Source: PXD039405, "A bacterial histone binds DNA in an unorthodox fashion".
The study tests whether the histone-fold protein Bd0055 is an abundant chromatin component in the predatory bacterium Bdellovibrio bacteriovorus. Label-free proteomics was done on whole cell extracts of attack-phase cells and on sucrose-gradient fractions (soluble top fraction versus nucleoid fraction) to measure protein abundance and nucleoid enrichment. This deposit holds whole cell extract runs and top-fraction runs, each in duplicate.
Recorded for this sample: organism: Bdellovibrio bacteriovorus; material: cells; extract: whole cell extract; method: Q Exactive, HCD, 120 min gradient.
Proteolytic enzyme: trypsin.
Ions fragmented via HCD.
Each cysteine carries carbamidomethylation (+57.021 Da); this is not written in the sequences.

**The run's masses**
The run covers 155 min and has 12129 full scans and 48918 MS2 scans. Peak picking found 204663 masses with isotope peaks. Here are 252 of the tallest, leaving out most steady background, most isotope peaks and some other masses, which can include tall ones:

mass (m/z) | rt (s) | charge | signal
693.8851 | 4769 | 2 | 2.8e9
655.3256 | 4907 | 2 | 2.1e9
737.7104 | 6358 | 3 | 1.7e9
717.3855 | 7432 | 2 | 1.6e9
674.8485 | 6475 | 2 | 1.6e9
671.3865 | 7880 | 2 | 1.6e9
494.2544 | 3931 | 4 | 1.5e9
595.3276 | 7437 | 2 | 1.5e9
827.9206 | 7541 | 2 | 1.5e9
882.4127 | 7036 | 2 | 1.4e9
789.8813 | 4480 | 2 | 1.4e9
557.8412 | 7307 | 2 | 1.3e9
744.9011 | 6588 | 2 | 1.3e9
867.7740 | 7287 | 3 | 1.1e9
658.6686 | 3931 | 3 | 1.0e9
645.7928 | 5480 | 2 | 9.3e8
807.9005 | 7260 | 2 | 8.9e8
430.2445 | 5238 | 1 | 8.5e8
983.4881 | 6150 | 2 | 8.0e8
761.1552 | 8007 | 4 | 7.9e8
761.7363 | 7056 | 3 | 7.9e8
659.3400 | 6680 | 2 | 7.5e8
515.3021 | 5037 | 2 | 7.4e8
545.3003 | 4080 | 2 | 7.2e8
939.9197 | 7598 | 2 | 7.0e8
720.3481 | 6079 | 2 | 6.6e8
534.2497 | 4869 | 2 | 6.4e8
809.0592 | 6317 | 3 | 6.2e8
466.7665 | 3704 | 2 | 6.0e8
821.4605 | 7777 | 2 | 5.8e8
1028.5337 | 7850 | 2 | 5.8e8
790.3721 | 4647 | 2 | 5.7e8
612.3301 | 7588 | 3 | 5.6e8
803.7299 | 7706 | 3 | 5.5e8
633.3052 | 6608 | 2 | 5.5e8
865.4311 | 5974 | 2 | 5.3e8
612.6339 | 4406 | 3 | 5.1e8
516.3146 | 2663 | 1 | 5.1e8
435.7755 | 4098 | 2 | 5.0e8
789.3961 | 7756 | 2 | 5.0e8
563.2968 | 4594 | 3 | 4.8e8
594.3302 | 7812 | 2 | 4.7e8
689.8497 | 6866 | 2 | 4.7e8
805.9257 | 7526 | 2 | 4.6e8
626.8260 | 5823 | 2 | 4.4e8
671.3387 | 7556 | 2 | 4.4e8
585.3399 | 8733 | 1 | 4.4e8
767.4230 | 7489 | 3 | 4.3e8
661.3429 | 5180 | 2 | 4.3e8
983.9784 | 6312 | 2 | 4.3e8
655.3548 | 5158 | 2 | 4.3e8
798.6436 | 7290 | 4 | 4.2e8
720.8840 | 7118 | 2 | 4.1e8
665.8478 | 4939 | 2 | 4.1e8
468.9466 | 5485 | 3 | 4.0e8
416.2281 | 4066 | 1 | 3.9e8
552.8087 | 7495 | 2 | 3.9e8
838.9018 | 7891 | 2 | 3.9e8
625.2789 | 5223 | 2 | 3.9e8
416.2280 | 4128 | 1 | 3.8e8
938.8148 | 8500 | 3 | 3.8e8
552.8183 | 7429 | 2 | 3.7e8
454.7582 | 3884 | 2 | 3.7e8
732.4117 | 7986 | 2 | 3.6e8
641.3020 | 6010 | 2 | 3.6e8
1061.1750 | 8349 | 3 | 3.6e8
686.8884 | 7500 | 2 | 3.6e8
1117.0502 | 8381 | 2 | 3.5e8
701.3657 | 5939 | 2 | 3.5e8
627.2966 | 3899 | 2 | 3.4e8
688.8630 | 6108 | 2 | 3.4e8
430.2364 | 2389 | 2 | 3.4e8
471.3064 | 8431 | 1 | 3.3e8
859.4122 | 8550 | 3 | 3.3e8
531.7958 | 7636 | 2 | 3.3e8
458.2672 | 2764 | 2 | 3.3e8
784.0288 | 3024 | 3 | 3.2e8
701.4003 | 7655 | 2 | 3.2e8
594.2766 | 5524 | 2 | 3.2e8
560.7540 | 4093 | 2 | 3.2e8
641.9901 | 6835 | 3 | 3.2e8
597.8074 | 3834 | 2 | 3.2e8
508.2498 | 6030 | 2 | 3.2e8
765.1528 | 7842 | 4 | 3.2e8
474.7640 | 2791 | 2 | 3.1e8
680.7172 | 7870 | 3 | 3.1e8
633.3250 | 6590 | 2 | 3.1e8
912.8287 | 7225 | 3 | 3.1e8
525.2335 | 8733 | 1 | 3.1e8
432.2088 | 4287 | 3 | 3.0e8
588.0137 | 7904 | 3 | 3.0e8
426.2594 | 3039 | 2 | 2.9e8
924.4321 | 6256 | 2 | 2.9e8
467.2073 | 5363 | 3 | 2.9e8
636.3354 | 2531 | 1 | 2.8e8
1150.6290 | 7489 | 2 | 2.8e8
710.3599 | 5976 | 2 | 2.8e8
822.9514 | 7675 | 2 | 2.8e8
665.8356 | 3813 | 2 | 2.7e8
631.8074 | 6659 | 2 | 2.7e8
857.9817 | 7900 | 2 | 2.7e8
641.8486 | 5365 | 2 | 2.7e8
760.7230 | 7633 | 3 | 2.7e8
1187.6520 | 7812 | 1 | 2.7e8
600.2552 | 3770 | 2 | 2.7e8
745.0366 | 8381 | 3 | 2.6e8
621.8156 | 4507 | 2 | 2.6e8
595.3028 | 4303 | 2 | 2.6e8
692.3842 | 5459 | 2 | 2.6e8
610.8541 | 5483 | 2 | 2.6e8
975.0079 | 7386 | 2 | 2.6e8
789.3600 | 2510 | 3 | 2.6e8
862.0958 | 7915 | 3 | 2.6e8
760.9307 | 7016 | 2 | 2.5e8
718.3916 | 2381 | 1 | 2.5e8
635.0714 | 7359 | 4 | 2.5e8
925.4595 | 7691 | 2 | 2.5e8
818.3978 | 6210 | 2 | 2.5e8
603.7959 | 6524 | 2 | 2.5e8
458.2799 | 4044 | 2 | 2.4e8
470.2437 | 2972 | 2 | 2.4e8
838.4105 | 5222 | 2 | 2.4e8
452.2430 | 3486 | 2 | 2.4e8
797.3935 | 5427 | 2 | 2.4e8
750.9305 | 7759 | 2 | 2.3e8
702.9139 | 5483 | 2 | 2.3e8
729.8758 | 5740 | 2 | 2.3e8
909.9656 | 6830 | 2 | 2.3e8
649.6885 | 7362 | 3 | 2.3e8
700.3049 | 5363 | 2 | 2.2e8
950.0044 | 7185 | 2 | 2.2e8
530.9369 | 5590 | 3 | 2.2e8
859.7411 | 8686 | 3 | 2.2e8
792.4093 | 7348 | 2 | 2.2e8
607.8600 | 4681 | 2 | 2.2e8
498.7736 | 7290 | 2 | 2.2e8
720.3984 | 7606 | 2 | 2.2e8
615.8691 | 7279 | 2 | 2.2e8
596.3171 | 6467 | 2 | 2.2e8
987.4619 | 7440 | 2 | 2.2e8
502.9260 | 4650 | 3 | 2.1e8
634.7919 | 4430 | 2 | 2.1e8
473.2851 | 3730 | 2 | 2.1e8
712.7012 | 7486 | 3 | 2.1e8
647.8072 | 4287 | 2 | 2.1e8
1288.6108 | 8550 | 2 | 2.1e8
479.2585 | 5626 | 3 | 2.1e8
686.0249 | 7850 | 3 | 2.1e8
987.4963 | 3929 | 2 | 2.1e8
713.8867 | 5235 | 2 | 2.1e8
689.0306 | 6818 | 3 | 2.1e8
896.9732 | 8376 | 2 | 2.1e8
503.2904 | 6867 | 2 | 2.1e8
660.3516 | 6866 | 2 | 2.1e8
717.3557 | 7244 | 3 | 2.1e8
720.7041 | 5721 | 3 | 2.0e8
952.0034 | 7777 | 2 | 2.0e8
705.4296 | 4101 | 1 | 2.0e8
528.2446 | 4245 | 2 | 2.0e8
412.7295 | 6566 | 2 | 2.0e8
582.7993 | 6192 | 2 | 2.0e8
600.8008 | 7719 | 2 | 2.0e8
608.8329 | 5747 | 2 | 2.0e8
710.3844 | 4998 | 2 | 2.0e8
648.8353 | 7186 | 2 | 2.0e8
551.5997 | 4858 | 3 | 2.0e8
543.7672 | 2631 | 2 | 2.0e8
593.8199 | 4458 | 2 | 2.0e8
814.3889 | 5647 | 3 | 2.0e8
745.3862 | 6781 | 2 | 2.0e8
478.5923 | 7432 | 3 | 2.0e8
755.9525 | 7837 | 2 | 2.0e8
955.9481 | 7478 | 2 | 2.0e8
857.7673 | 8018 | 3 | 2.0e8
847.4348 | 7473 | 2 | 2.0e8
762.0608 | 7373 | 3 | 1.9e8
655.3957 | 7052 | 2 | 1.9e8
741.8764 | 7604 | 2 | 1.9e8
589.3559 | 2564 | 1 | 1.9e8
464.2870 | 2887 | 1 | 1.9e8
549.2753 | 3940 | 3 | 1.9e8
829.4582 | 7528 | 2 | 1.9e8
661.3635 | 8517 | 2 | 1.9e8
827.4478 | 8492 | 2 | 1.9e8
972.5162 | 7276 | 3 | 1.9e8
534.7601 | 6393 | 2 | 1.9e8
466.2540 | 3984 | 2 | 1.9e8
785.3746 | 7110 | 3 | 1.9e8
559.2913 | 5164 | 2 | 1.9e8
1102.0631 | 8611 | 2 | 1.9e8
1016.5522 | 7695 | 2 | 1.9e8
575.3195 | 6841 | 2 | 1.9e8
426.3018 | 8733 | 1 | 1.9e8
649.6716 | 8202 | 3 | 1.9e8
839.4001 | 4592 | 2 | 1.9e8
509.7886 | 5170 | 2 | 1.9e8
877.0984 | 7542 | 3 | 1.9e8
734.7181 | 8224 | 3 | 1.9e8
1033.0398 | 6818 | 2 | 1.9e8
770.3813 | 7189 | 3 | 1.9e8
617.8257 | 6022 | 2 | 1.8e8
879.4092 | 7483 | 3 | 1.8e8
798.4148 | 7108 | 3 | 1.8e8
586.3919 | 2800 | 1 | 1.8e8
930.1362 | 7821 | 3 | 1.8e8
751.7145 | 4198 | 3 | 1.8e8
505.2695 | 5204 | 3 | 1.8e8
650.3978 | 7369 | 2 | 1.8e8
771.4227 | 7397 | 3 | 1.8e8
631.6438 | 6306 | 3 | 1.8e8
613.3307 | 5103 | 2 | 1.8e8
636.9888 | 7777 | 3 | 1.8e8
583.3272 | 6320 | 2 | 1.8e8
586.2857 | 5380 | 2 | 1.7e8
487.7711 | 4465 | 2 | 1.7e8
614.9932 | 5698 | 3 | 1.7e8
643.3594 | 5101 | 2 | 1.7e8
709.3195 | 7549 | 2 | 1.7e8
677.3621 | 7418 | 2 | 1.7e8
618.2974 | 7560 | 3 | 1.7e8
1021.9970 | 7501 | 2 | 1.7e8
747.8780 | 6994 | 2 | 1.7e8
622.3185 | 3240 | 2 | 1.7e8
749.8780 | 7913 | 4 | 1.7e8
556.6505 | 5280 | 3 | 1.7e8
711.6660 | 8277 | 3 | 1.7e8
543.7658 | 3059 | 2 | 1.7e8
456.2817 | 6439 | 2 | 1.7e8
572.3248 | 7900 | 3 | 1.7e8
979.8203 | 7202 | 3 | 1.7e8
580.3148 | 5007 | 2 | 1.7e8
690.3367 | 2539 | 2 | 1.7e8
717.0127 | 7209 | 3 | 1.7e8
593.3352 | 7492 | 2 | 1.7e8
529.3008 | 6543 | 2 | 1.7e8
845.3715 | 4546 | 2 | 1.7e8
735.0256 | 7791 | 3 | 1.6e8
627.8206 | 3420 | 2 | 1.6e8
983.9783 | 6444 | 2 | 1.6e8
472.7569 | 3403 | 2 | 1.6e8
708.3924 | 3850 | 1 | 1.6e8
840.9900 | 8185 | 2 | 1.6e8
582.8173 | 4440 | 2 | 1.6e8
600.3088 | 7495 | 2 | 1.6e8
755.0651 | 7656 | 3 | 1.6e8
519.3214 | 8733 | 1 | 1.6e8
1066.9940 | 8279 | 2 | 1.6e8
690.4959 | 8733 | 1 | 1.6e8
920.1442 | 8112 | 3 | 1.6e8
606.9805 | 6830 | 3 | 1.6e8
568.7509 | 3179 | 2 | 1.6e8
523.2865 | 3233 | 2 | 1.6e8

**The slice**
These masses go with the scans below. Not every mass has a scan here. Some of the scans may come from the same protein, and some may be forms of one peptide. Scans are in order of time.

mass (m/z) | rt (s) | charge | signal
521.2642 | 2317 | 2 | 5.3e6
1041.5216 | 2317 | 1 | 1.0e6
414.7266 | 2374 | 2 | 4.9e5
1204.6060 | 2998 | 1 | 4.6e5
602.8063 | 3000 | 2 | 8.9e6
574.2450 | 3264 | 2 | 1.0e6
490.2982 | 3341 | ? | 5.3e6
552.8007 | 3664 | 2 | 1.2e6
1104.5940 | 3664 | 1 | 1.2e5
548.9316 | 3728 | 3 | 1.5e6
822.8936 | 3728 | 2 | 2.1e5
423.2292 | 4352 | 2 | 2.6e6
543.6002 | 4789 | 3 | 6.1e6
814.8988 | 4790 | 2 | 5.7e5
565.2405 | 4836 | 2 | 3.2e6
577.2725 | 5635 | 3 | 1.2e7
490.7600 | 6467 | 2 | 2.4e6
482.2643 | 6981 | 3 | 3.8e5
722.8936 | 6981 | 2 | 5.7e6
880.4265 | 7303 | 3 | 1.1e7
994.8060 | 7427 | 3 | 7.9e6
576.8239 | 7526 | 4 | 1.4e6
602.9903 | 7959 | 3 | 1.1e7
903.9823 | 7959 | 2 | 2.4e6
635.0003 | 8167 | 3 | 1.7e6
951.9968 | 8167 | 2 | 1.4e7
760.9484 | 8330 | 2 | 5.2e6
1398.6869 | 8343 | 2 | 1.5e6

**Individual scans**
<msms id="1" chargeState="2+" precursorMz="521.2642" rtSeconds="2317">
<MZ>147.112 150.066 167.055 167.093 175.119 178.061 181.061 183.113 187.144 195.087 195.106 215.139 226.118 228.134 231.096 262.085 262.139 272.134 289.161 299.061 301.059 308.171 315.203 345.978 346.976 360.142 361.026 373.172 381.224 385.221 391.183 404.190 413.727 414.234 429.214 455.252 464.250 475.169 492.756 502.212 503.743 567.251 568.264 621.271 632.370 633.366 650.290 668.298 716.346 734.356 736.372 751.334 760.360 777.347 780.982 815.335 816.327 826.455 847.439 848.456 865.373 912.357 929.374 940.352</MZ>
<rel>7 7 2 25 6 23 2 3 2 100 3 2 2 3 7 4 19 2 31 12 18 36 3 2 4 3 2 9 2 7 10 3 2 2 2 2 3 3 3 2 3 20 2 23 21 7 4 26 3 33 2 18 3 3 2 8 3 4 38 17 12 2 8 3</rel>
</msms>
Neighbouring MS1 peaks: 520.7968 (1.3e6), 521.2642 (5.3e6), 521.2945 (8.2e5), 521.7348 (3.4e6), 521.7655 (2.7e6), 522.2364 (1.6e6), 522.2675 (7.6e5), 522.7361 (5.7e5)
Proposed peptide: GHILTEEDK 0.99
Protein: Coproporphyrinogen-III oxidase (hemN, Q6MHT5)
Fragment assignments: [(147.112, "y1"), (262.139, "y2"), (391.183, "y3"), (621.271, "y5"), (734.356, "y6"), (847.439, "y7"), (492.756, "y8 2+"), (195.087, "b2"), (308.171, "b3"), (373.172, "y3-H2O"), (502.212, "y4-H2O"), (716.346, "y6-H2O"), (167.093, "a2"), (187.144, "internal-LT-CO"), (215.139, "internal-LT"), (231.096, "internal-TE"), (360.142, "internal-TEE"), (475.169, "internal-TEED")]

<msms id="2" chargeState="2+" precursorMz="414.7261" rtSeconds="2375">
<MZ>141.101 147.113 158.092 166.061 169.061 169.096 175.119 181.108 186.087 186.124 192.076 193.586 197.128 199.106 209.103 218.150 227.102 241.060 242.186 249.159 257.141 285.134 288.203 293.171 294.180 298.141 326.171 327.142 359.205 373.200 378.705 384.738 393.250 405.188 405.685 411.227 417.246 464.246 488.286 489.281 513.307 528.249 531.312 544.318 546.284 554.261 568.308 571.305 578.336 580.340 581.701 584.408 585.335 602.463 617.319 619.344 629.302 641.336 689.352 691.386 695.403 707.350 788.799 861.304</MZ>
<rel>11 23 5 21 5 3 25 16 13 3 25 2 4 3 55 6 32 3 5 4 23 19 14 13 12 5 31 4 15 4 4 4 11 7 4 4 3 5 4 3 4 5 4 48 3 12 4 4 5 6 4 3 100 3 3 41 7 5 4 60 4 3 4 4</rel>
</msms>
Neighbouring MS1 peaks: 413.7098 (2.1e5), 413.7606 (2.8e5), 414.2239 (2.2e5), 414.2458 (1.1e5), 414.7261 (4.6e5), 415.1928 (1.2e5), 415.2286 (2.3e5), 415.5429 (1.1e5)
Proposed peptide: HFGQAIR 0.70; alternatively AHPEVFK with an M+1 precursor 0.05
Another sequence also explains some of the peaks.
Protein: Phospho-N-acetylmuramoyl-pentapeptide-transferase (mraY, Q6MIF7), if the peptide is right
Fragment assignments under the best match: [(175.119, "y1"), (288.203, "y2"), (544.318, "y5"), (691.386, "y6"), (285.134, "b2"), (158.092, "y1-NH3"), (257.141, "a2")]

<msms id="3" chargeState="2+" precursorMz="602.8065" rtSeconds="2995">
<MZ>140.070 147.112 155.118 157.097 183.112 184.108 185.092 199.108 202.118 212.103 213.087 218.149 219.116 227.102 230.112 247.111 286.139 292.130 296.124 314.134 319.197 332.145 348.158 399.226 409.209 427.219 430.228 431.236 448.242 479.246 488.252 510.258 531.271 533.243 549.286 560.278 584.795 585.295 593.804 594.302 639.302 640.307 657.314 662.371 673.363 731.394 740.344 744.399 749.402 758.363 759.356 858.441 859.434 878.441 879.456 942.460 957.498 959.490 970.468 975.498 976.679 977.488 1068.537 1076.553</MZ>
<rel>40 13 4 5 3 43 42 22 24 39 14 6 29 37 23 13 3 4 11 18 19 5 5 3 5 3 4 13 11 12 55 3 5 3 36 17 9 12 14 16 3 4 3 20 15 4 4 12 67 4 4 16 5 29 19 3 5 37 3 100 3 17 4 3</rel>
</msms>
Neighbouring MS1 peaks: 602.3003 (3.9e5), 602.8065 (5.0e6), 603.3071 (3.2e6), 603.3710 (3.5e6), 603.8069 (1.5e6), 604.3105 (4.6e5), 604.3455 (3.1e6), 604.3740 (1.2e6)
Proposed peptide: QTPESITETAK 0.99
Protein: Coproporphyrinogen-III oxidase (hemN, Q6MHT5)
Fragment assignments: [(147.112, "y1"), (218.149, "y2"), (319.197, "y3"), (448.242, "y4"), (549.286, "y5"), (662.371, "y6"), (749.402, "y7"), (878.441, "y8"), (975.498, "y9"), (488.252, "y9 2+"), (1076.553, "y10"), (230.112, "b2"), (430.228, "y4-H2O"), (531.271, "y5-H2O"), (731.394, "y7-H2O"), (479.246, "y9-H2O 2+"), (212.103, "b2-H2O"), (213.087, "b2-NH3"), (639.302, "b6-NH3"), (740.344, "b7-NH3"), (202.118, "a2"), (593.804, "p-H2O 2+"), (199.108, "internal-TP"), (227.102, "internal-PE"), (296.124, "internal-PES-H2O"), (314.134, "internal-PES"), (332.145, "internal-TET"), (427.219, "internal-PESI"), (594.302, "p-H2O 2+ isotope")]

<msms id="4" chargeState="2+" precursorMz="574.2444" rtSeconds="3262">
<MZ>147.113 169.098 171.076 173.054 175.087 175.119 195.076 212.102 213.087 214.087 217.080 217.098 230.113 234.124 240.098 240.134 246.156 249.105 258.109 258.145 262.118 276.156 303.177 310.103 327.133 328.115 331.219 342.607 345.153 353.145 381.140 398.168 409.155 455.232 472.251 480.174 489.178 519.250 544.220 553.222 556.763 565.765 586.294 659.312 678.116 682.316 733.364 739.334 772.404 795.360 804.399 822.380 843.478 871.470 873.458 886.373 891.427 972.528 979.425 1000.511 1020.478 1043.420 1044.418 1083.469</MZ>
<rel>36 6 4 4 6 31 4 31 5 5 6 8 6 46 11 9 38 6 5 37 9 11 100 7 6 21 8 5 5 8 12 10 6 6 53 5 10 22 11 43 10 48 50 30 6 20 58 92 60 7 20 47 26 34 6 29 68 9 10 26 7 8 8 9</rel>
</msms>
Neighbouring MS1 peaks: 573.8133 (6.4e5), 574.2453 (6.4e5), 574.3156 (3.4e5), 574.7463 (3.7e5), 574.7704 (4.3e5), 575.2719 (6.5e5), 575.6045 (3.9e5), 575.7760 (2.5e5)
Proposed peptide: NFM(ox)GYTDQR 0.99
Protein: Coproporphyrinogen-III oxidase (hemN, Q6MHT5)
Fragment assignments: [(175.119, "y1"), (303.177, "y2"), (519.250, "y4"), (682.316, "y5"), (739.334, "y6"), (886.373, "y7"), (262.118, "b2"), (409.155, "b3"), (345.153, "b3-CH4SO"), (234.124, "a2")]
Likely also present: QESAFNPEAR (2+), giving y2 246.156, b2 258.109, y4 472.251, y5 586.294, y6 733.364, y7 804.399, y8 891.427, y9 1020.478

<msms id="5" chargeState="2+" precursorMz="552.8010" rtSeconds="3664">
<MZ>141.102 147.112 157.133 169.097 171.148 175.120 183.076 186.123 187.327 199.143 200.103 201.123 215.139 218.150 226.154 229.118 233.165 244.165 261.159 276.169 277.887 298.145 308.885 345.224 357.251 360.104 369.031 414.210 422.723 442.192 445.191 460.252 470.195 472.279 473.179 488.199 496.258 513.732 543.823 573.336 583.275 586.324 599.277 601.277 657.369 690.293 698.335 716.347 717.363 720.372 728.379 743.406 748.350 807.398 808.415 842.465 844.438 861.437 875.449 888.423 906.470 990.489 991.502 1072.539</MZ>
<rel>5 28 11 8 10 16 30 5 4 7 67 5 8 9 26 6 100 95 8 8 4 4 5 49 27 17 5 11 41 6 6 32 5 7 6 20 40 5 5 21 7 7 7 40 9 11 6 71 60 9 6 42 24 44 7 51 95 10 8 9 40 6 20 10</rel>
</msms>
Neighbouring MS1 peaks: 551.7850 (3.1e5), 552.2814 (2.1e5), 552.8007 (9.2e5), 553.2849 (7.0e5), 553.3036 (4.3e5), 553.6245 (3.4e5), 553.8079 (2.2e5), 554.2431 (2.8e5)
Proposed peptide: LFKDEDLPK 0.99
Protein: Coproporphyrinogen-III oxidase (hemN, Q6MHT5)
Fragment assignments: [(147.112, "y1"), (244.165, "y2"), (357.251, "y3"), (472.279, "y4"), (716.347, "y6"), (844.438, "y7"), (422.723, "y7 2+"), (991.502, "y8"), (496.258, "y8 2+"), (261.159, "b2"), (748.350, "b6"), (861.437, "b7"), (226.154, "y2-H2O"), (698.335, "y6-H2O"), (414.210, "y7-NH3 2+"), (233.165, "a2"), (201.123, "internal-DL-CO"), (229.118, "internal-DL"), (276.169, "internal-FK"), (360.104, "internal-DED"), (488.199, "internal-KDED")]
Likely also present: AQVSM(ox)LDGIR (2+), giving y1 175.120, b2 200.103, y3 345.224, y4 460.252, y5 573.336, y6 720.372, y7 807.398, y8 906.470

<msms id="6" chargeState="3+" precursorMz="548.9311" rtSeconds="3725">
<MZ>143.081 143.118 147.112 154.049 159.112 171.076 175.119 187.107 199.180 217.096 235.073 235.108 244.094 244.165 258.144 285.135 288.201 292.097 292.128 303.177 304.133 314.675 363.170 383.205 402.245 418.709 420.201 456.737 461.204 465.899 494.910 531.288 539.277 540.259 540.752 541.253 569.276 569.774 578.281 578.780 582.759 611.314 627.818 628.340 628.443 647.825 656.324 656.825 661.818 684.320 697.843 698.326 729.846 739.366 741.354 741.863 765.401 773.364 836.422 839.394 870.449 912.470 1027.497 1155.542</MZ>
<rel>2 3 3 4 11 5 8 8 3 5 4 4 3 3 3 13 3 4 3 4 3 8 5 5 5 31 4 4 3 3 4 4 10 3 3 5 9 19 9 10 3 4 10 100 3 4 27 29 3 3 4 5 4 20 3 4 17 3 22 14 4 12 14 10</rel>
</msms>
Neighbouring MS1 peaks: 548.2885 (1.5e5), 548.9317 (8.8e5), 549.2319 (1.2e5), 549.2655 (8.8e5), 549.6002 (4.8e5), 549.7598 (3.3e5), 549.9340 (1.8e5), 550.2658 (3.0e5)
Proposed peptide: VSM(ox)GVQDFHPEVQR 0.99
Protein: Coproporphyrinogen-III oxidase (hemN, Q6MHT5)
Fragment assignments: [(175.119, "y1"), (303.177, "y2"), (402.245, "y3"), (531.288, "y4"), (628.340, "y5"), (314.675, "y5 2+"), (765.401, "y6"), (383.205, "y6 2+"), (912.470, "y7"), (456.737, "y7 2+"), (1027.497, "y8"), (1155.542, "y9"), (578.281, "y9 2+"), (627.818, "y10 2+"), (656.324, "y11 2+"), (729.846, "y12 2+"), (773.364, "y13 2+"), (187.107, "b2"), (611.314, "y5-NH3"), (569.276, "y9-H2O 2+"), (569.774, "y9-NH3 2+"), (697.843, "y12-CH4SO 2+"), (159.112, "a2"), (235.073, "internal-SM(ox)"), (244.094, "internal-QD"), (285.135, "internal-FH"), (292.097, "internal-SM(ox)G"), (304.133, "internal-M(ox)GV"), (578.780, "y9 2+ isotope"), (656.825, "y11 2+ isotope")]

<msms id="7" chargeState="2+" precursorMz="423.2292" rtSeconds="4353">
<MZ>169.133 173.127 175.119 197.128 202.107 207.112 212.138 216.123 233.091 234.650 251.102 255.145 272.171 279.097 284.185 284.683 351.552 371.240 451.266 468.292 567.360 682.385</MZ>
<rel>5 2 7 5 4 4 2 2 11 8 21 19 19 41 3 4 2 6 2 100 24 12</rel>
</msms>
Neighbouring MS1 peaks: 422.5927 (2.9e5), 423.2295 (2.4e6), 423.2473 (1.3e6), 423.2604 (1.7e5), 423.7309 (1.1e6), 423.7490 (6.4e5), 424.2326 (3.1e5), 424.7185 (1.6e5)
Proposed peptide: YDVPVPR 0.99
Protein: Coproporphyrinogen-III oxidase (hemN, Q6MHT5)
Fragment assignments: [(175.119, "y1"), (272.171, "y2"), (371.240, "y3"), (468.292, "y4"), (234.650, "y4 2+"), (567.360, "y5"), (284.185, "y5 2+"), (682.385, "y6"), (279.097, "b2"), (255.145, "y2-NH3"), (451.266, "y4-NH3"), (251.102, "a2"), (169.133, "internal-VP-CO"), (197.128, "internal-VP")]

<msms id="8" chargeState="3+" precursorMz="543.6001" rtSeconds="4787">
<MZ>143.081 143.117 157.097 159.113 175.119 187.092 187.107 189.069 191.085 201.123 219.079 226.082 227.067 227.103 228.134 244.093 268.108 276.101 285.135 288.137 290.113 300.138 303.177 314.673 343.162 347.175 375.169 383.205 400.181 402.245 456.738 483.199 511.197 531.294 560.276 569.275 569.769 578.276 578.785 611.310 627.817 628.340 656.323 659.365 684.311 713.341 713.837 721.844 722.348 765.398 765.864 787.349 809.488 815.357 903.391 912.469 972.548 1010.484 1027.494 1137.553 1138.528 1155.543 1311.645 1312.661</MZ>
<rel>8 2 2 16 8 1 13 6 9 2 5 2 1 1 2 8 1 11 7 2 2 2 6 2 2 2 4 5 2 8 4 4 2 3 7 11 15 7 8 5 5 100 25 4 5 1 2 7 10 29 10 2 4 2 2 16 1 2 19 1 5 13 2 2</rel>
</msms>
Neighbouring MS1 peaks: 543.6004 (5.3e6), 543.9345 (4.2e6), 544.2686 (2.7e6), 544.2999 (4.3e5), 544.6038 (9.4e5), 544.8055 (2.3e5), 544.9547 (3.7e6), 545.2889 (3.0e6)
Compared with scan 6, this peptide measures about 15.99 Da lighter. Recurring here: that scan's y6 2+, y7, y7 2+, y8, y9, y9 2+, y10 2+ and y11 2+. Moved by the same mass, divided by the ion's charge: that scan's y12 2+ to 721.844.
Proposed peptide: VSMGVQDFHPEVQR 0.99
Protein: Coproporphyrinogen-III oxidase (hemN, Q6MHT5)
Fragment assignments: [(175.119, "y1"), (303.177, "y2"), (402.245, "y3"), (531.294, "y4"), (628.340, "y5"), (314.673, "y5 2+"), (765.398, "y6"), (383.205, "y6 2+"), (912.469, "y7"), (456.738, "y7 2+"), (1027.494, "y8"), (1155.543, "y9"), (578.276, "y9 2+"), (627.817, "y10 2+"), (1311.645, "y11"), (656.323, "y11 2+"), (721.844, "y12 2+"), (187.107, "b2"), (375.169, "b4"), (611.310, "y5-NH3"), (1137.553, "y9-H2O"), (1138.528, "y9-NH3"), (569.275, "y9-H2O 2+"), (569.769, "y9-NH3 2+"), (713.341, "y12-NH3 2+"), (300.138, "b3-H2O"), (159.113, "a2"), (347.175, "a4"), (157.097, "internal-GV"), (189.069, "internal-MG"), (191.085, "internal-SM-CO"), (219.079, "internal-SM"), (227.103, "internal-PE"), (228.134, "internal-VQ"), (244.093, "internal-QD"), (276.101, "internal-SMG"), (285.135, "internal-FH"), (288.137, "internal-MGV"), (343.162, "internal-VQD"), (400.181, "internal-GVQD"), (713.837, "y12-NH3 2+ isotope"), (722.348, "y12 2+ isotope")]

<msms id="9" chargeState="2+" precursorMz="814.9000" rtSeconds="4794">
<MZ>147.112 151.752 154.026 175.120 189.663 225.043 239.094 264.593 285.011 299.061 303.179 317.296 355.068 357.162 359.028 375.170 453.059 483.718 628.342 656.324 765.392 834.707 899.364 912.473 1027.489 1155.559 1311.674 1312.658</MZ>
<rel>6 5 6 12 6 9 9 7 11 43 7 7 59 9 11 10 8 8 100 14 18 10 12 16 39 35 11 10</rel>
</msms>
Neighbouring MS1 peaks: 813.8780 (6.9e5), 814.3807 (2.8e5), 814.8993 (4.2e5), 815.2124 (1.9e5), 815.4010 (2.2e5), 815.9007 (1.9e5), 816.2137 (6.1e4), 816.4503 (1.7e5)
The same neutral mass as scan 8, in a different charge state and at about the same time. Recurring here: that scan's y1, y2, y5, y6, y7, y8, y9 and y11 2+.
Proposed peptide: VSMGVQDFHPEVQR 0.99
Protein: Coproporphyrinogen-III oxidase (hemN, Q6MHT5)
Fragment assignments: [(175.120, "y1"), (303.179, "y2"), (628.342, "y5"), (765.392, "y6"), (912.473, "y7"), (1027.489, "y8"), (1155.559, "y9"), (656.324, "y11 2+"), (375.170, "b4"), (357.162, "b4-H2O")]

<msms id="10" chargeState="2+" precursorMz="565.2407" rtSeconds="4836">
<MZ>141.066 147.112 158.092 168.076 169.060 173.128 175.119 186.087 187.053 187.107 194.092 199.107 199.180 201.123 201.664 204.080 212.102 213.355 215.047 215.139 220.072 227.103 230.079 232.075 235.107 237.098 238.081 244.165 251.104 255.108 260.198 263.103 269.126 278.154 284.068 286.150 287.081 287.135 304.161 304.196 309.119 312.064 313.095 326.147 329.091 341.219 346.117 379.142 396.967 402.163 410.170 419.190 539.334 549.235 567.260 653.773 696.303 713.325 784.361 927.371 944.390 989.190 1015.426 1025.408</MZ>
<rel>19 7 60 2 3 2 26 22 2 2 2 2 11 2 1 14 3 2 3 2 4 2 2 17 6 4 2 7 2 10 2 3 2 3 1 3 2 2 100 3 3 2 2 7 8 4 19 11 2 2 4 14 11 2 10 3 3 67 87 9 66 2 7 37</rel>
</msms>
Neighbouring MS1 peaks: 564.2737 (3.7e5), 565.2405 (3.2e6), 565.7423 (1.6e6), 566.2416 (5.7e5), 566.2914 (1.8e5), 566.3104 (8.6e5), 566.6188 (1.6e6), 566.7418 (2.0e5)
Proposed peptide: NACAFFDER 0.99
Protein: Coproporphyrinogen-III oxidase (hemN, Q6MHT5)
Fragment assignments: [(175.119, "y1"), (304.161, "y2"), (419.190, "y3"), (713.325, "y5"), (784.361, "y6"), (944.390, "y7"), (1015.426, "y8"), (186.087, "b2"), (346.117, "b3"), (286.150, "y2-H2O"), (287.135, "y2-NH3"), (402.163, "y3-NH3"), (549.235, "y4-NH3"), (696.303, "y5-NH3"), (927.371, "y7-NH3"), (168.076, "b2-H2O"), (169.060, "b2-NH3"), (329.091, "b3-NH3"), (158.092, "a2"), (204.080, "internal-AC-CO"), (232.075, "internal-AC"), (235.107, "internal-FD-CO"), (263.103, "internal-FD"), (379.142, "internal-CAF"), (410.170, "internal-FFD")]

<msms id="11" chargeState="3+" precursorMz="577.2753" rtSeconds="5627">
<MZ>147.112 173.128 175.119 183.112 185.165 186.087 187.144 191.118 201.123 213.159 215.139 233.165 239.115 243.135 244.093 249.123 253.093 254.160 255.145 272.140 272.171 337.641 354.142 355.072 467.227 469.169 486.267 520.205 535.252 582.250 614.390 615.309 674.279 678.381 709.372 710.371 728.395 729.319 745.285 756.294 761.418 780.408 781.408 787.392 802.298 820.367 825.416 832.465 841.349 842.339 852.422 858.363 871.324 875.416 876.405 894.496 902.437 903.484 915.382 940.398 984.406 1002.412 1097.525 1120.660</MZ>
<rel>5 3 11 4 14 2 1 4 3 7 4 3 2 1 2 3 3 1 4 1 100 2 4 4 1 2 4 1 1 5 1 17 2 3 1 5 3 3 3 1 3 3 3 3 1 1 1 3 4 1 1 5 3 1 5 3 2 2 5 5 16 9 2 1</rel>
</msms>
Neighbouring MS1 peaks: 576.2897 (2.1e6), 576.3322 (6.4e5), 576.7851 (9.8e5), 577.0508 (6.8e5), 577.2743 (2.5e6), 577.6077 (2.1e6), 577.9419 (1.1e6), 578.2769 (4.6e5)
Proposed peptide: IDTHDFEGSIEVDPR 0.99
Protein: Coproporphyrinogen-III oxidase (hemN, Q6MHT5)
Fragment assignments: [(175.119, "y1"), (272.171, "y2"), (486.267, "y4"), (615.309, "y5"), (728.395, "y6"), (467.227, "b4"), (582.250, "b5"), (729.319, "b6"), (858.363, "b7"), (915.382, "b8"), (1002.412, "b9"), (254.160, "y2-H2O"), (255.145, "y2-NH3"), (984.406, "b9-H2O"), (201.123, "a2"), (215.139, "internal-IE-CO"), (239.115, "internal-TH"), (243.135, "internal-IE"), (253.093, "internal-HD"), (354.142, "internal-DTH"), (469.169, "internal-DTHD")]

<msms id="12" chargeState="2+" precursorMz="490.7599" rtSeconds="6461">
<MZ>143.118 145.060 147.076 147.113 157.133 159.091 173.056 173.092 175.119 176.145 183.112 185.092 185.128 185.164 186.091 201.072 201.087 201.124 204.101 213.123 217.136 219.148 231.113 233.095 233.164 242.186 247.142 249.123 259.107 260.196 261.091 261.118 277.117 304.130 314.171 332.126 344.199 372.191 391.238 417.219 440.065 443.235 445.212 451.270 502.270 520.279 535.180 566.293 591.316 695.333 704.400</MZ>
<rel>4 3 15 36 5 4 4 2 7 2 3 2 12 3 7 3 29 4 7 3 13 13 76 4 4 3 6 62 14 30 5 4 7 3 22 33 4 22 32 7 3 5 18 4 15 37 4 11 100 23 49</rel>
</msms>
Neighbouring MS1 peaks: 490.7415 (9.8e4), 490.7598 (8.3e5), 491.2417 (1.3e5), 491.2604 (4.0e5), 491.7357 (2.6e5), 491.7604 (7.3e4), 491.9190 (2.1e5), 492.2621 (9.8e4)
Proposed peptide: EFLAEMIK 0.99
Protein: Coproporphyrinogen-III oxidase (hemN, Q6MHT5)
Fragment assignments: [(147.113, "y1"), (260.196, "y2"), (391.238, "y3"), (520.279, "y4"), (591.316, "y5"), (704.400, "y6"), (277.117, "b2"), (242.186, "y2-H2O"), (502.270, "y4-H2O"), (259.107, "b2-H2O"), (372.191, "b3-H2O"), (249.123, "a2"), (157.133, "internal-LA-CO"), (173.092, "internal-AE-CO"), (185.128, "internal-LA"), (201.087, "internal-AE"), (233.095, "internal-EM-CO"), (261.091, "internal-EM"), (314.171, "internal-LAE"), (332.126, "internal-AEM"), (445.212, "internal-LAEM")]

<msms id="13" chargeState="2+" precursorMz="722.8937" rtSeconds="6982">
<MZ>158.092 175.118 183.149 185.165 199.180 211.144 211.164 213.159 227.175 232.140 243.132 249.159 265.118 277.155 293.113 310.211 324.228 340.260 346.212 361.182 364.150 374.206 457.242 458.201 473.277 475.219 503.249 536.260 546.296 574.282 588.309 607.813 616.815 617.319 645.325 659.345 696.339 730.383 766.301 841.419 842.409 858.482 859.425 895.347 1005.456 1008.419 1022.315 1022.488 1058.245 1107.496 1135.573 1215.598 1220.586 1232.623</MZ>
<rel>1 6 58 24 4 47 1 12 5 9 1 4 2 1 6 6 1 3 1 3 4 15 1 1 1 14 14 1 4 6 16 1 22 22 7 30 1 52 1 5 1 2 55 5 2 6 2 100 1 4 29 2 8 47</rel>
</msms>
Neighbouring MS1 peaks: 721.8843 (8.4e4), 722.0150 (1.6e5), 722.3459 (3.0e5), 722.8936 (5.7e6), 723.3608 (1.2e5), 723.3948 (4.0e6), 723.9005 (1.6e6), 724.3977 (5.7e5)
Proposed peptide: VLPLYEAALNEGR 0.99
Protein: Coproporphyrinogen-III oxidase (hemN, Q6MHT5)
Fragment assignments: [(175.118, "y1"), (232.140, "y2"), (361.182, "y3"), (588.309, "y5"), (659.345, "y6"), (730.383, "y7"), (859.425, "y8"), (1022.488, "y9"), (1135.573, "y10"), (1232.623, "y11"), (616.815, "y11 2+"), (213.159, "b2"), (310.211, "b3"), (158.092, "y1-NH3"), (458.201, "y4-NH3"), (841.419, "y8-H2O"), (1005.456, "y9-NH3"), (1215.598, "y11-NH3"), (607.813, "y11-H2O 2+"), (185.165, "a2"), (183.149, "internal-LP-CO"), (211.144, "internal-LP"), (249.159, "internal-LY-CO"), (265.118, "internal-YE-CO"), (277.155, "internal-LY"), (293.113, "internal-YE"), (324.228, "internal-LPL"), (364.150, "internal-YEA"), (374.206, "internal-PLY"), (503.249, "internal-PLYE"), (574.282, "internal-PLYEA"), (645.325, "internal-PLYEAA"), (617.319, "y11 2+ isotope")]
Likely also present: IILVIEDDETMR (2+), giving b2 227.175, b3 340.260, y6 766.301, y7 895.347, y9 1107.496, y10 1220.586

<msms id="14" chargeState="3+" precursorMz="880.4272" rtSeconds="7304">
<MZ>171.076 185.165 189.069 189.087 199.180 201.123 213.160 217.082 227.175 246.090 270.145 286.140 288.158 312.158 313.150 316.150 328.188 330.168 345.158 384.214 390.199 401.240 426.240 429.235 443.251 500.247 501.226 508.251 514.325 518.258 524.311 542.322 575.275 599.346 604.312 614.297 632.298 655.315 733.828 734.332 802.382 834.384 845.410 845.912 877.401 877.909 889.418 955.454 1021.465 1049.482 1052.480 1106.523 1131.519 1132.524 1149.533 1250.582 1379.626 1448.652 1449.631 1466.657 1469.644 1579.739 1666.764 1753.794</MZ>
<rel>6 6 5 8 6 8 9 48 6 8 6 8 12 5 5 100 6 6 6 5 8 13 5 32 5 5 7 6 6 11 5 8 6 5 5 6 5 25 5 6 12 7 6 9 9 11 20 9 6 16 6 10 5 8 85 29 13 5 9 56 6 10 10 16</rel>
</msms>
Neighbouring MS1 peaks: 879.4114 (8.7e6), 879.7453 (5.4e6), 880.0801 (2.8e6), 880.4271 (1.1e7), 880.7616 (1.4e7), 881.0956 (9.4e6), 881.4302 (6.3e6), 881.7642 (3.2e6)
Proposed peptide: TDVLLGMGVSSISETPYSFHQNEK 0.99
Protein: Coproporphyrinogen-III oxidase (hemN, Q6MHT5)
Fragment assignments: [(390.199, "y3"), (518.258, "y4"), (655.315, "y5"), (802.382, "y6"), (889.418, "y7"), (1052.480, "y8"), (1149.533, "y9"), (575.275, "y9 2+"), (1250.582, "y10"), (1379.626, "y11"), (1466.657, "y12"), (733.828, "y12 2+"), (1579.739, "y13"), (1666.764, "y14"), (1753.794, "y15"), (877.401, "y15 2+"), (955.454, "y17 2+"), (1049.482, "y19 2+"), (217.082, "b2"), (316.150, "b3"), (429.235, "b4"), (542.322, "b5"), (599.346, "b6"), (500.247, "y4-H2O"), (501.226, "y4-NH3"), (1131.519, "y9-H2O"), (1448.652, "y12-H2O"), (1449.631, "y12-NH3"), (524.311, "b5-H2O"), (189.087, "a2"), (288.158, "a3"), (401.240, "a4"), (514.325, "a5"), (185.165, "internal-VL-CO"), (189.069, "internal-GM"), (199.180, "internal-LL-CO"), (201.123, "internal-SI"), (213.160, "internal-VL"), (227.175, "internal-LL"), (246.090, "internal-GMG"), (312.158, "internal-ISE-H2O"), (328.188, "internal-DVL"), (330.168, "internal-ISE"), (345.158, "internal-GMGV"), (734.332, "y12 2+ isotope"), (877.909, "y15 2+ isotope")]

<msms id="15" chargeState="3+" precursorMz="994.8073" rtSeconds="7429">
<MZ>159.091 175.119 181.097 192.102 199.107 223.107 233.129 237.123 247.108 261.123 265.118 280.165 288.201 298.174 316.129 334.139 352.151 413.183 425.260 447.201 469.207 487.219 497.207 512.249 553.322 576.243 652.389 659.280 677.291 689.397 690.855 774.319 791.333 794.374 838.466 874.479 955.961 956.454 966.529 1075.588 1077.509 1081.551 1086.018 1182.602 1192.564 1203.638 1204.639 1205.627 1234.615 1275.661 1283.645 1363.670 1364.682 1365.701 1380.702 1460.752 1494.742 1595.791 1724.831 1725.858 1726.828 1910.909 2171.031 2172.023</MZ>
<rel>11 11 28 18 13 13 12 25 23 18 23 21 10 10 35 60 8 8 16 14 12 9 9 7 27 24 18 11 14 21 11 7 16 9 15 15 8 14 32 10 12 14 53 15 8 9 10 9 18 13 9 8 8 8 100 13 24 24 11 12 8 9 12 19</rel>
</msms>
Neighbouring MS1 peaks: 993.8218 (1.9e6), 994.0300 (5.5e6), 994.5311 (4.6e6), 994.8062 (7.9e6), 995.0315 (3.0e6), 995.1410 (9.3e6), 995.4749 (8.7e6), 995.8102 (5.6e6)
Proposed peptide: YTSYPTVPYWETNPTTDQWVQHLR 0.99
Protein: Coproporphyrinogen-III oxidase (hemN, Q6MHT5)
Fragment assignments: [(175.119, "y1"), (288.201, "y2"), (425.260, "y3"), (553.322, "y4"), (652.389, "y5"), (838.466, "y6"), (966.529, "y7"), (1081.551, "y8"), (1182.602, "y9"), (1283.645, "y10"), (1380.702, "y11"), (690.855, "y11 2+"), (1494.742, "y12"), (1595.791, "y13"), (1724.831, "y14"), (1910.909, "y15"), (955.961, "y15 2+"), (2171.031, "y17"), (1086.018, "y17 2+"), (1234.615, "y20 2+"), (265.118, "b2"), (352.151, "b3"), (1363.670, "y11-NH3"), (1077.509, "y17-NH3 2+"), (247.108, "b2-H2O"), (334.139, "b3-H2O"), (497.207, "b4-H2O"), (794.374, "b7-H2O"), (237.123, "a2"), (181.097, "internal-PT-H2O"), (199.107, "internal-PT"), (233.129, "internal-YP-CO"), (261.123, "internal-YP"), (280.165, "internal-PTV-H2O"), (298.174, "internal-PTV"), (316.129, "internal-WE"), (447.201, "internal-PYW"), (576.243, "internal-PYWE"), (677.291, "internal-PYWET"), (791.333, "internal-PYWETN"), (159.091, "Imm-W"), (956.454, "y15 2+ isotope"), (1364.682, "y11-NH3 isotope"), (2172.023, "y17 isotope")]

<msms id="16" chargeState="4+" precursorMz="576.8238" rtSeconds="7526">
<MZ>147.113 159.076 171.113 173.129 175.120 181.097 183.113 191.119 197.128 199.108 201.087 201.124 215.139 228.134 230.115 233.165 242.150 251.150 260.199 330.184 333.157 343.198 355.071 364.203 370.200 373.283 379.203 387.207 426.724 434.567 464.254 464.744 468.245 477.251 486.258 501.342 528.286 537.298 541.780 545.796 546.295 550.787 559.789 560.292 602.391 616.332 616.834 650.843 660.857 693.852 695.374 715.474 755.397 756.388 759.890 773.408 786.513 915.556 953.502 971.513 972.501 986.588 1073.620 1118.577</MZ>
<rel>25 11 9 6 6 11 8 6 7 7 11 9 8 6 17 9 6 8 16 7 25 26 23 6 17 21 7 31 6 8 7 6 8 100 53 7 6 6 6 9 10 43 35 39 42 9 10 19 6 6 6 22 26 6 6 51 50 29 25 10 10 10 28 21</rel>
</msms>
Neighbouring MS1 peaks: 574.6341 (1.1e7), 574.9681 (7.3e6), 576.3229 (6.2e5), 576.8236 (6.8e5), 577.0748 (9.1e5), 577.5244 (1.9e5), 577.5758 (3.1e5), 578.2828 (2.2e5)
Proposed peptide: HIHLGGGTPTFLSAEALTQLLK 0.99
Protein: Coproporphyrinogen-III oxidase (hemN, Q6MHT5)
Fragment assignments: [(147.113, "y1"), (260.199, "y2"), (373.283, "y3"), (501.342, "y4"), (602.391, "y5"), (715.474, "y6"), (786.513, "y7"), (915.556, "y8"), (986.588, "y9"), (1073.620, "y10"), (251.150, "b2"), (773.408, "b8"), (387.207, "b8 2+"), (971.513, "b10"), (486.258, "b10 2+"), (1118.577, "b11"), (559.789, "b11 2+"), (616.332, "b12 2+"), (695.374, "b14 2+"), (759.890, "b15 2+"), (370.200, "b3-H2O"), (242.150, "b4-H2O 2+"), (755.397, "b8-H2O"), (426.724, "b9-H2O 2+"), (953.502, "b10-H2O"), (477.251, "b10-H2O 2+"), (550.787, "b11-H2O 2+"), (650.843, "b13-H2O 2+"), (159.076, "internal-GT"), (171.113, "internal-LG"), (173.129, "internal-LS-CO"), (181.097, "internal-TP-H2O"), (183.113, "internal-LS-H2O"), (197.128, "internal-LT-H2O"), (199.108, "internal-TP"), (201.087, "internal-AE"), (201.124, "internal-LS"), (215.139, "internal-LT"), (228.134, "internal-LGG"), (230.115, "internal-TQ"), (343.198, "internal-LTQ"), (546.295, "internal-PTFLS"), (560.292, "b11 2+ isotope"), (616.834, "b12 2+ isotope")]

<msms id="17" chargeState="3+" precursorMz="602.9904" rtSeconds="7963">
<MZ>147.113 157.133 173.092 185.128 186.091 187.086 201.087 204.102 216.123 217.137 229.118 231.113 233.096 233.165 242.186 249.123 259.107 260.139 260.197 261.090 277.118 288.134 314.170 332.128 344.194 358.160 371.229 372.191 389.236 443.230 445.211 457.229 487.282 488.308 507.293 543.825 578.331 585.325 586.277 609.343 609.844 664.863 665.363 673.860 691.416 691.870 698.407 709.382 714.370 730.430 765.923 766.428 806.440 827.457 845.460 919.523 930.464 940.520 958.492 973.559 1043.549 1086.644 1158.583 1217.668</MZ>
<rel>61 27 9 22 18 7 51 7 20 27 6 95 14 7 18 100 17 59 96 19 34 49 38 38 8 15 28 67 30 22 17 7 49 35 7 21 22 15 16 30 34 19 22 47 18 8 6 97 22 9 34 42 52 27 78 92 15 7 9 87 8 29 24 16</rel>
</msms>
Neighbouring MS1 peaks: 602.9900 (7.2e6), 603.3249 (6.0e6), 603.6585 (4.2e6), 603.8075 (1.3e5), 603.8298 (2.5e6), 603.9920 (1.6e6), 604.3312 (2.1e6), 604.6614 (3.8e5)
Against scan 12, the neutral mass is about 826.44 Da heavier. Recurring here: that scan's b2, y1 and y2. Shifted by that mass: that scan's y3 to 1217.668 (y10 here).
Proposed peptide: EFLAEMIKDELVEIK 0.99
Protein: Coproporphyrinogen-III oxidase (hemN, Q6MHT5)
Fragment assignments: [(147.113, "y1"), (260.197, "y2"), (389.236, "y3"), (488.308, "y4"), (730.430, "y6"), (845.460, "y7"), (973.559, "y8"), (487.282, "y8 2+"), (1086.644, "y9"), (543.825, "y9 2+"), (1217.668, "y10"), (609.343, "y10 2+"), (673.860, "y11 2+"), (709.382, "y12 2+"), (765.923, "y13 2+"), (277.118, "b2"), (242.186, "y2-H2O"), (371.229, "y3-H2O"), (827.457, "y7-H2O"), (664.863, "y11-H2O 2+"), (259.107, "b2-H2O"), (372.191, "b3-H2O"), (443.230, "b4-H2O"), (249.123, "a2"), (157.133, "internal-LA-CO"), (173.092, "internal-AE-CO"), (185.128, "internal-LA"), (201.087, "internal-AE"), (229.118, "internal-VE"), (233.096, "internal-EM-CO"), (261.090, "internal-EM"), (314.170, "internal-LAE"), (332.128, "internal-AEM"), (358.160, "internal-DEL"), (445.211, "internal-LAEM"), (457.229, "internal-DELV"), (609.844, "y10 2+ isotope"), (665.363, "y11-H2O 2+ isotope"), (766.428, "y13 2+ isotope")]
Likely also present: TWLDLAGGVFK (2+), giving b2 288.134, y5 507.293, y6 578.331, y7 691.416, y8 806.440, y9 919.523

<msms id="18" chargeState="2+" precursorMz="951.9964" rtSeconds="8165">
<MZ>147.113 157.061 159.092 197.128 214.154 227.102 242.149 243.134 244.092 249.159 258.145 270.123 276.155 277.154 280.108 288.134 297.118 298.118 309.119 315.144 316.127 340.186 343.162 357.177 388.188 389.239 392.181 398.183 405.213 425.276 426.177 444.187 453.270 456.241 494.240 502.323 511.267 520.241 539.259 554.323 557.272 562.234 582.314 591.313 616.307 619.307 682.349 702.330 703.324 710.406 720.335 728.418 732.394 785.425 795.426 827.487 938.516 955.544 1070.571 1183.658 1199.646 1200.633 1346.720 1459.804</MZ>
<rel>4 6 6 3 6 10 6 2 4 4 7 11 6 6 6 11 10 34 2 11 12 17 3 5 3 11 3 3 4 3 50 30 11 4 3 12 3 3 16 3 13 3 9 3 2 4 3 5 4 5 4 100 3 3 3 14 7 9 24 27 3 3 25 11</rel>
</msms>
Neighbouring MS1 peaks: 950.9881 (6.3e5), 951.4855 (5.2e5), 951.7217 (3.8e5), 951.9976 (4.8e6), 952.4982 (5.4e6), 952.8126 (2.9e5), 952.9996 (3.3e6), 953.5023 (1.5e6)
Proposed peptide: EWQLYLDQVPELLEK 0.99
Protein: Coproporphyrinogen-III oxidase (hemN, Q6MHT5)
Fragment assignments: [(147.113, "y1"), (276.155, "y2"), (389.239, "y3"), (502.323, "y4"), (728.418, "y6"), (827.487, "y7"), (955.544, "y8"), (1070.571, "y9"), (1183.658, "y10"), (1346.720, "y11"), (1459.804, "y12"), (316.127, "b2"), (444.187, "b3"), (557.272, "b4"), (720.335, "b5"), (258.145, "y2-H2O"), (710.406, "y6-H2O"), (938.516, "y8-NH3"), (785.425, "y13-H2O 2+"), (298.118, "b2-H2O"), (426.177, "b3-H2O"), (539.259, "b4-H2O"), (702.330, "b5-H2O"), (288.134, "a2"), (197.128, "internal-VP"), (214.154, "internal-QL-CO"), (227.102, "internal-PE"), (242.149, "internal-QL"), (243.134, "internal-EL"), (244.092, "internal-DQ"), (249.159, "internal-LY-CO"), (277.154, "internal-LY"), (315.144, "internal-WQ"), (340.186, "internal-PEL"), (343.162, "internal-DQV"), (357.177, "internal-LDQ"), (392.181, "internal-YLD"), (405.213, "internal-QLY"), (453.270, "internal-PELL"), (520.241, "internal-YLDQ"), (582.314, "internal-PELLE"), (159.092, "Imm-W")]

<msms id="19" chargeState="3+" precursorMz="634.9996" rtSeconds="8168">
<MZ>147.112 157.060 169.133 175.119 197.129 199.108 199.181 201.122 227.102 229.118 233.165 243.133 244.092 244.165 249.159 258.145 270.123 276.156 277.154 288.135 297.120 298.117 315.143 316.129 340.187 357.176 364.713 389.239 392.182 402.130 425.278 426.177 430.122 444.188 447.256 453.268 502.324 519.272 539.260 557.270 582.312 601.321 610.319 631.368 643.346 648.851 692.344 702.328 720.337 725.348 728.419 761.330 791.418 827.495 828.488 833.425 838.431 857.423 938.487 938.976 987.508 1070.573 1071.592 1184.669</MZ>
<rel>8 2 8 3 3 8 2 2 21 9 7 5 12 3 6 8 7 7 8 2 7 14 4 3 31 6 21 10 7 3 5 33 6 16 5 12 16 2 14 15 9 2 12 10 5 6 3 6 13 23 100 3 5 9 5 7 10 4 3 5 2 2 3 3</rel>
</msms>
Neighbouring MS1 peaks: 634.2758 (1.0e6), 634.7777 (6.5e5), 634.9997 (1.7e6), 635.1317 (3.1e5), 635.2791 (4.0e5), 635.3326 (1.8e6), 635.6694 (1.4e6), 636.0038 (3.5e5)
Same neutral mass as scan 18, in a different charge state and at about the same time. Shared peaks include scan 18's b5, y1, y2, y3, y4, y6, y7 and y9.
Proposed peptide: EWQLYLDQVPELLEK 0.99
Protein: Coproporphyrinogen-III oxidase (hemN, Q6MHT5)
Fragment assignments: [(147.112, "y1"), (276.156, "y2"), (389.239, "y3"), (502.324, "y4"), (631.368, "y5"), (728.419, "y6"), (364.713, "y6 2+"), (827.495, "y7"), (1070.573, "y9"), (316.129, "b2"), (444.188, "b3"), (557.270, "b4"), (720.337, "b5"), (833.425, "b6"), (258.145, "y2-H2O"), (298.117, "b2-H2O"), (426.177, "b3-H2O"), (539.260, "b4-H2O"), (702.328, "b5-H2O"), (288.135, "a2"), (692.344, "a5"), (169.133, "internal-VP-CO"), (197.129, "internal-VP"), (199.108, "internal-PE-CO"), (201.122, "internal-LD-CO"), (227.102, "internal-PE"), (229.118, "internal-LD"), (243.133, "internal-EL"), (244.092, "internal-DQ"), (249.159, "internal-LY-CO"), (277.154, "internal-LY"), (315.143, "internal-WQ"), (340.187, "internal-PEL"), (357.176, "internal-LDQ"), (392.182, "internal-YLD"), (453.268, "internal-PELL"), (582.312, "internal-PELLE")]

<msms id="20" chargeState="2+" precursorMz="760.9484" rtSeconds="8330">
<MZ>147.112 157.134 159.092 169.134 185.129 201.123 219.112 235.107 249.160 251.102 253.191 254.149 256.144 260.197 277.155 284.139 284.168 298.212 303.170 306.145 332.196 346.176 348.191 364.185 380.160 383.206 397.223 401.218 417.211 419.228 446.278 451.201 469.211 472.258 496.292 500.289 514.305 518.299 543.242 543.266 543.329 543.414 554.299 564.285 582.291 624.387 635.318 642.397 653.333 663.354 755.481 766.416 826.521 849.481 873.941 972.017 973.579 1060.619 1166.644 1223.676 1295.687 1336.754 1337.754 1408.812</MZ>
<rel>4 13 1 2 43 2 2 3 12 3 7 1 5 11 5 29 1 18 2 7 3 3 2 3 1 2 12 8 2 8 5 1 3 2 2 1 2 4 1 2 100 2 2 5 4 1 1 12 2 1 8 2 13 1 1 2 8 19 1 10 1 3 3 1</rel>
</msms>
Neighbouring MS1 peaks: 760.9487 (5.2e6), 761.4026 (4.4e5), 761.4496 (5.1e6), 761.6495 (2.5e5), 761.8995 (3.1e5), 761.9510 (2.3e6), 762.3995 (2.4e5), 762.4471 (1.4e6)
Proposed peptide: IALYSFALVPWIK 0.99
Protein: Coproporphyrinogen-III oxidase (hemN, Q6MHT5)
Fragment assignments: [(147.112, "y1"), (260.197, "y2"), (446.278, "y3"), (543.329, "y4"), (642.397, "y5"), (755.481, "y6"), (826.521, "y7"), (973.579, "y8"), (1060.619, "y9"), (1223.676, "y10"), (1336.754, "y11"), (185.129, "b2"), (298.212, "b3"), (766.416, "b7"), (157.134, "a2"), (219.112, "internal-FA"), (235.107, "internal-SF"), (249.160, "internal-LY-CO"), (251.102, "internal-YS"), (256.144, "internal-PW-CO"), (277.155, "internal-LY"), (284.139, "internal-PW"), (306.145, "internal-SFA"), (332.196, "internal-FAL"), (346.176, "internal-LYS-H2O"), (348.191, "internal-ALY"), (364.185, "internal-LYS"), (383.206, "internal-VPW"), (397.223, "internal-PWI"), (419.228, "internal-SFAL"), (469.211, "internal-YSFA"), (496.292, "internal-LVPW"), (159.092, "Imm-W"), (1337.754, "y11 isotope")]

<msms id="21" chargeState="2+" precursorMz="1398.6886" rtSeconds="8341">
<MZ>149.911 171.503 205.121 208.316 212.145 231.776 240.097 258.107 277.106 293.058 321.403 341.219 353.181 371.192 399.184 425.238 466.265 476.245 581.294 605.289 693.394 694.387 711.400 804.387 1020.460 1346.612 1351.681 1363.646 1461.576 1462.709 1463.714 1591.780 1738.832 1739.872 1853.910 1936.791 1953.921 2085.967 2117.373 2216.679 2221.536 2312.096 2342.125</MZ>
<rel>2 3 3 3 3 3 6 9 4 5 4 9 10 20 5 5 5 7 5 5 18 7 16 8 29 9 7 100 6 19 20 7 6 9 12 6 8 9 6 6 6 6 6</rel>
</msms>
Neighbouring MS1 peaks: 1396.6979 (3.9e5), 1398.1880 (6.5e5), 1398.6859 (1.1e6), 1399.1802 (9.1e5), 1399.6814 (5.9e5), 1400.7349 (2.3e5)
Proposed peptide: EQILNLMTNFEVPFVSEAQENQSK with an M+1 precursor 0.99
Protein: Coproporphyrinogen-III oxidase (hemN, Q6MHT5)
Fragment assignments: [(476.245, "y4"), (605.289, "y5"), (804.387, "y7"), (1020.460, "y9"), (1363.646, "y12"), (1462.709, "y13"), (1591.780, "y14"), (1738.832, "y15"), (1953.921, "y17"), (2312.096, "y20"), (258.107, "b2"), (371.192, "b3"), (711.400, "b6"), (1346.612, "y12-NH3"), (240.097, "b2-H2O"), (353.181, "b3-H2O"), (466.265, "b4-H2O"), (581.294, "b5-NH3"), (693.394, "b6-H2O"), (694.387, "b6-NH3"), (341.219, "internal-ILN"), (1463.714, "y13 isotope")]

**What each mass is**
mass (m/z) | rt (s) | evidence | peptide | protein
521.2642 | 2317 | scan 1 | GHILTEEDK | hemN
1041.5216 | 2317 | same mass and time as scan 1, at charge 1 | GHILTEEDK | hemN
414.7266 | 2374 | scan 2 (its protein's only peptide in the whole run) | HFGQAIR (uncertain) | mraY, if the peptide is right (rests on one peptide)
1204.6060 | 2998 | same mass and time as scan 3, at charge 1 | QTPESITETAK | hemN
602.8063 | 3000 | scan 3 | QTPESITETAK | hemN
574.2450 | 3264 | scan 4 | NFM(ox)GYTDQR | hemN
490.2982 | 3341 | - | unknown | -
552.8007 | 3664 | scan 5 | LFKDEDLPK | hemN
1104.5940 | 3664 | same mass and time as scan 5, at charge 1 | LFKDEDLPK | hemN
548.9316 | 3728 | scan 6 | VSM(ox)GVQDFHPEVQR | hemN
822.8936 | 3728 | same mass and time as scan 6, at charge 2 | VSM(ox)GVQDFHPEVQR | hemN
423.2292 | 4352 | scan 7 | YDVPVPR | hemN
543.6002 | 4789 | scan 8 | VSMGVQDFHPEVQR | hemN
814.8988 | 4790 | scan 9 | VSMGVQDFHPEVQR | hemN
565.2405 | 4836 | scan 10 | NACAFFDER | hemN
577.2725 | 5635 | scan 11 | IDTHDFEGSIEVDPR | hemN
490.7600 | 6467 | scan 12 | EFLAEMIK | hemN
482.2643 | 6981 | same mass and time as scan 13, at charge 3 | VLPLYEAALNEGR | hemN
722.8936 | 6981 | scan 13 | VLPLYEAALNEGR | hemN
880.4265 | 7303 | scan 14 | TDVLLGMGVSSISETPYSFHQNEK | hemN
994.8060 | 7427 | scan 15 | YTSYPTVPYWETNPTTDQWVQHLR | hemN
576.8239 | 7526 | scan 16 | HIHLGGGTPTFLSAEALTQLLK | hemN
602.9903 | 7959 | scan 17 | EFLAEMIKDELVEIK | hemN
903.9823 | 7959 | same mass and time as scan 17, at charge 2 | EFLAEMIKDELVEIK | hemN
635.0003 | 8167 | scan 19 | EWQLYLDQVPELLEK | hemN
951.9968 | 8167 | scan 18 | EWQLYLDQVPELLEK | hemN
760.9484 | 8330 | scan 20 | IALYSFALVPWIK | hemN
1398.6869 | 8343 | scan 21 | EQILNLMTNFEVPFVSEAQENQSK with an M+1 precursor | hemN

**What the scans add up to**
- Scans 1, 3, 4, 5, 6, 7, 8, 9, 10, 11, 12, 13, 14, 15, 16, 17, 18, 19, 20 and 21: 17 peptides of Coproporphyrinogen-III oxidase (hemN, Q6MHT5). These scans cover residues 9-39, 88-102, 106-127, 135-149, 167-180, 217-227, 237-249, 254-262, 309-354, 360-368, 372-410 and 426-434 of its 449 residues.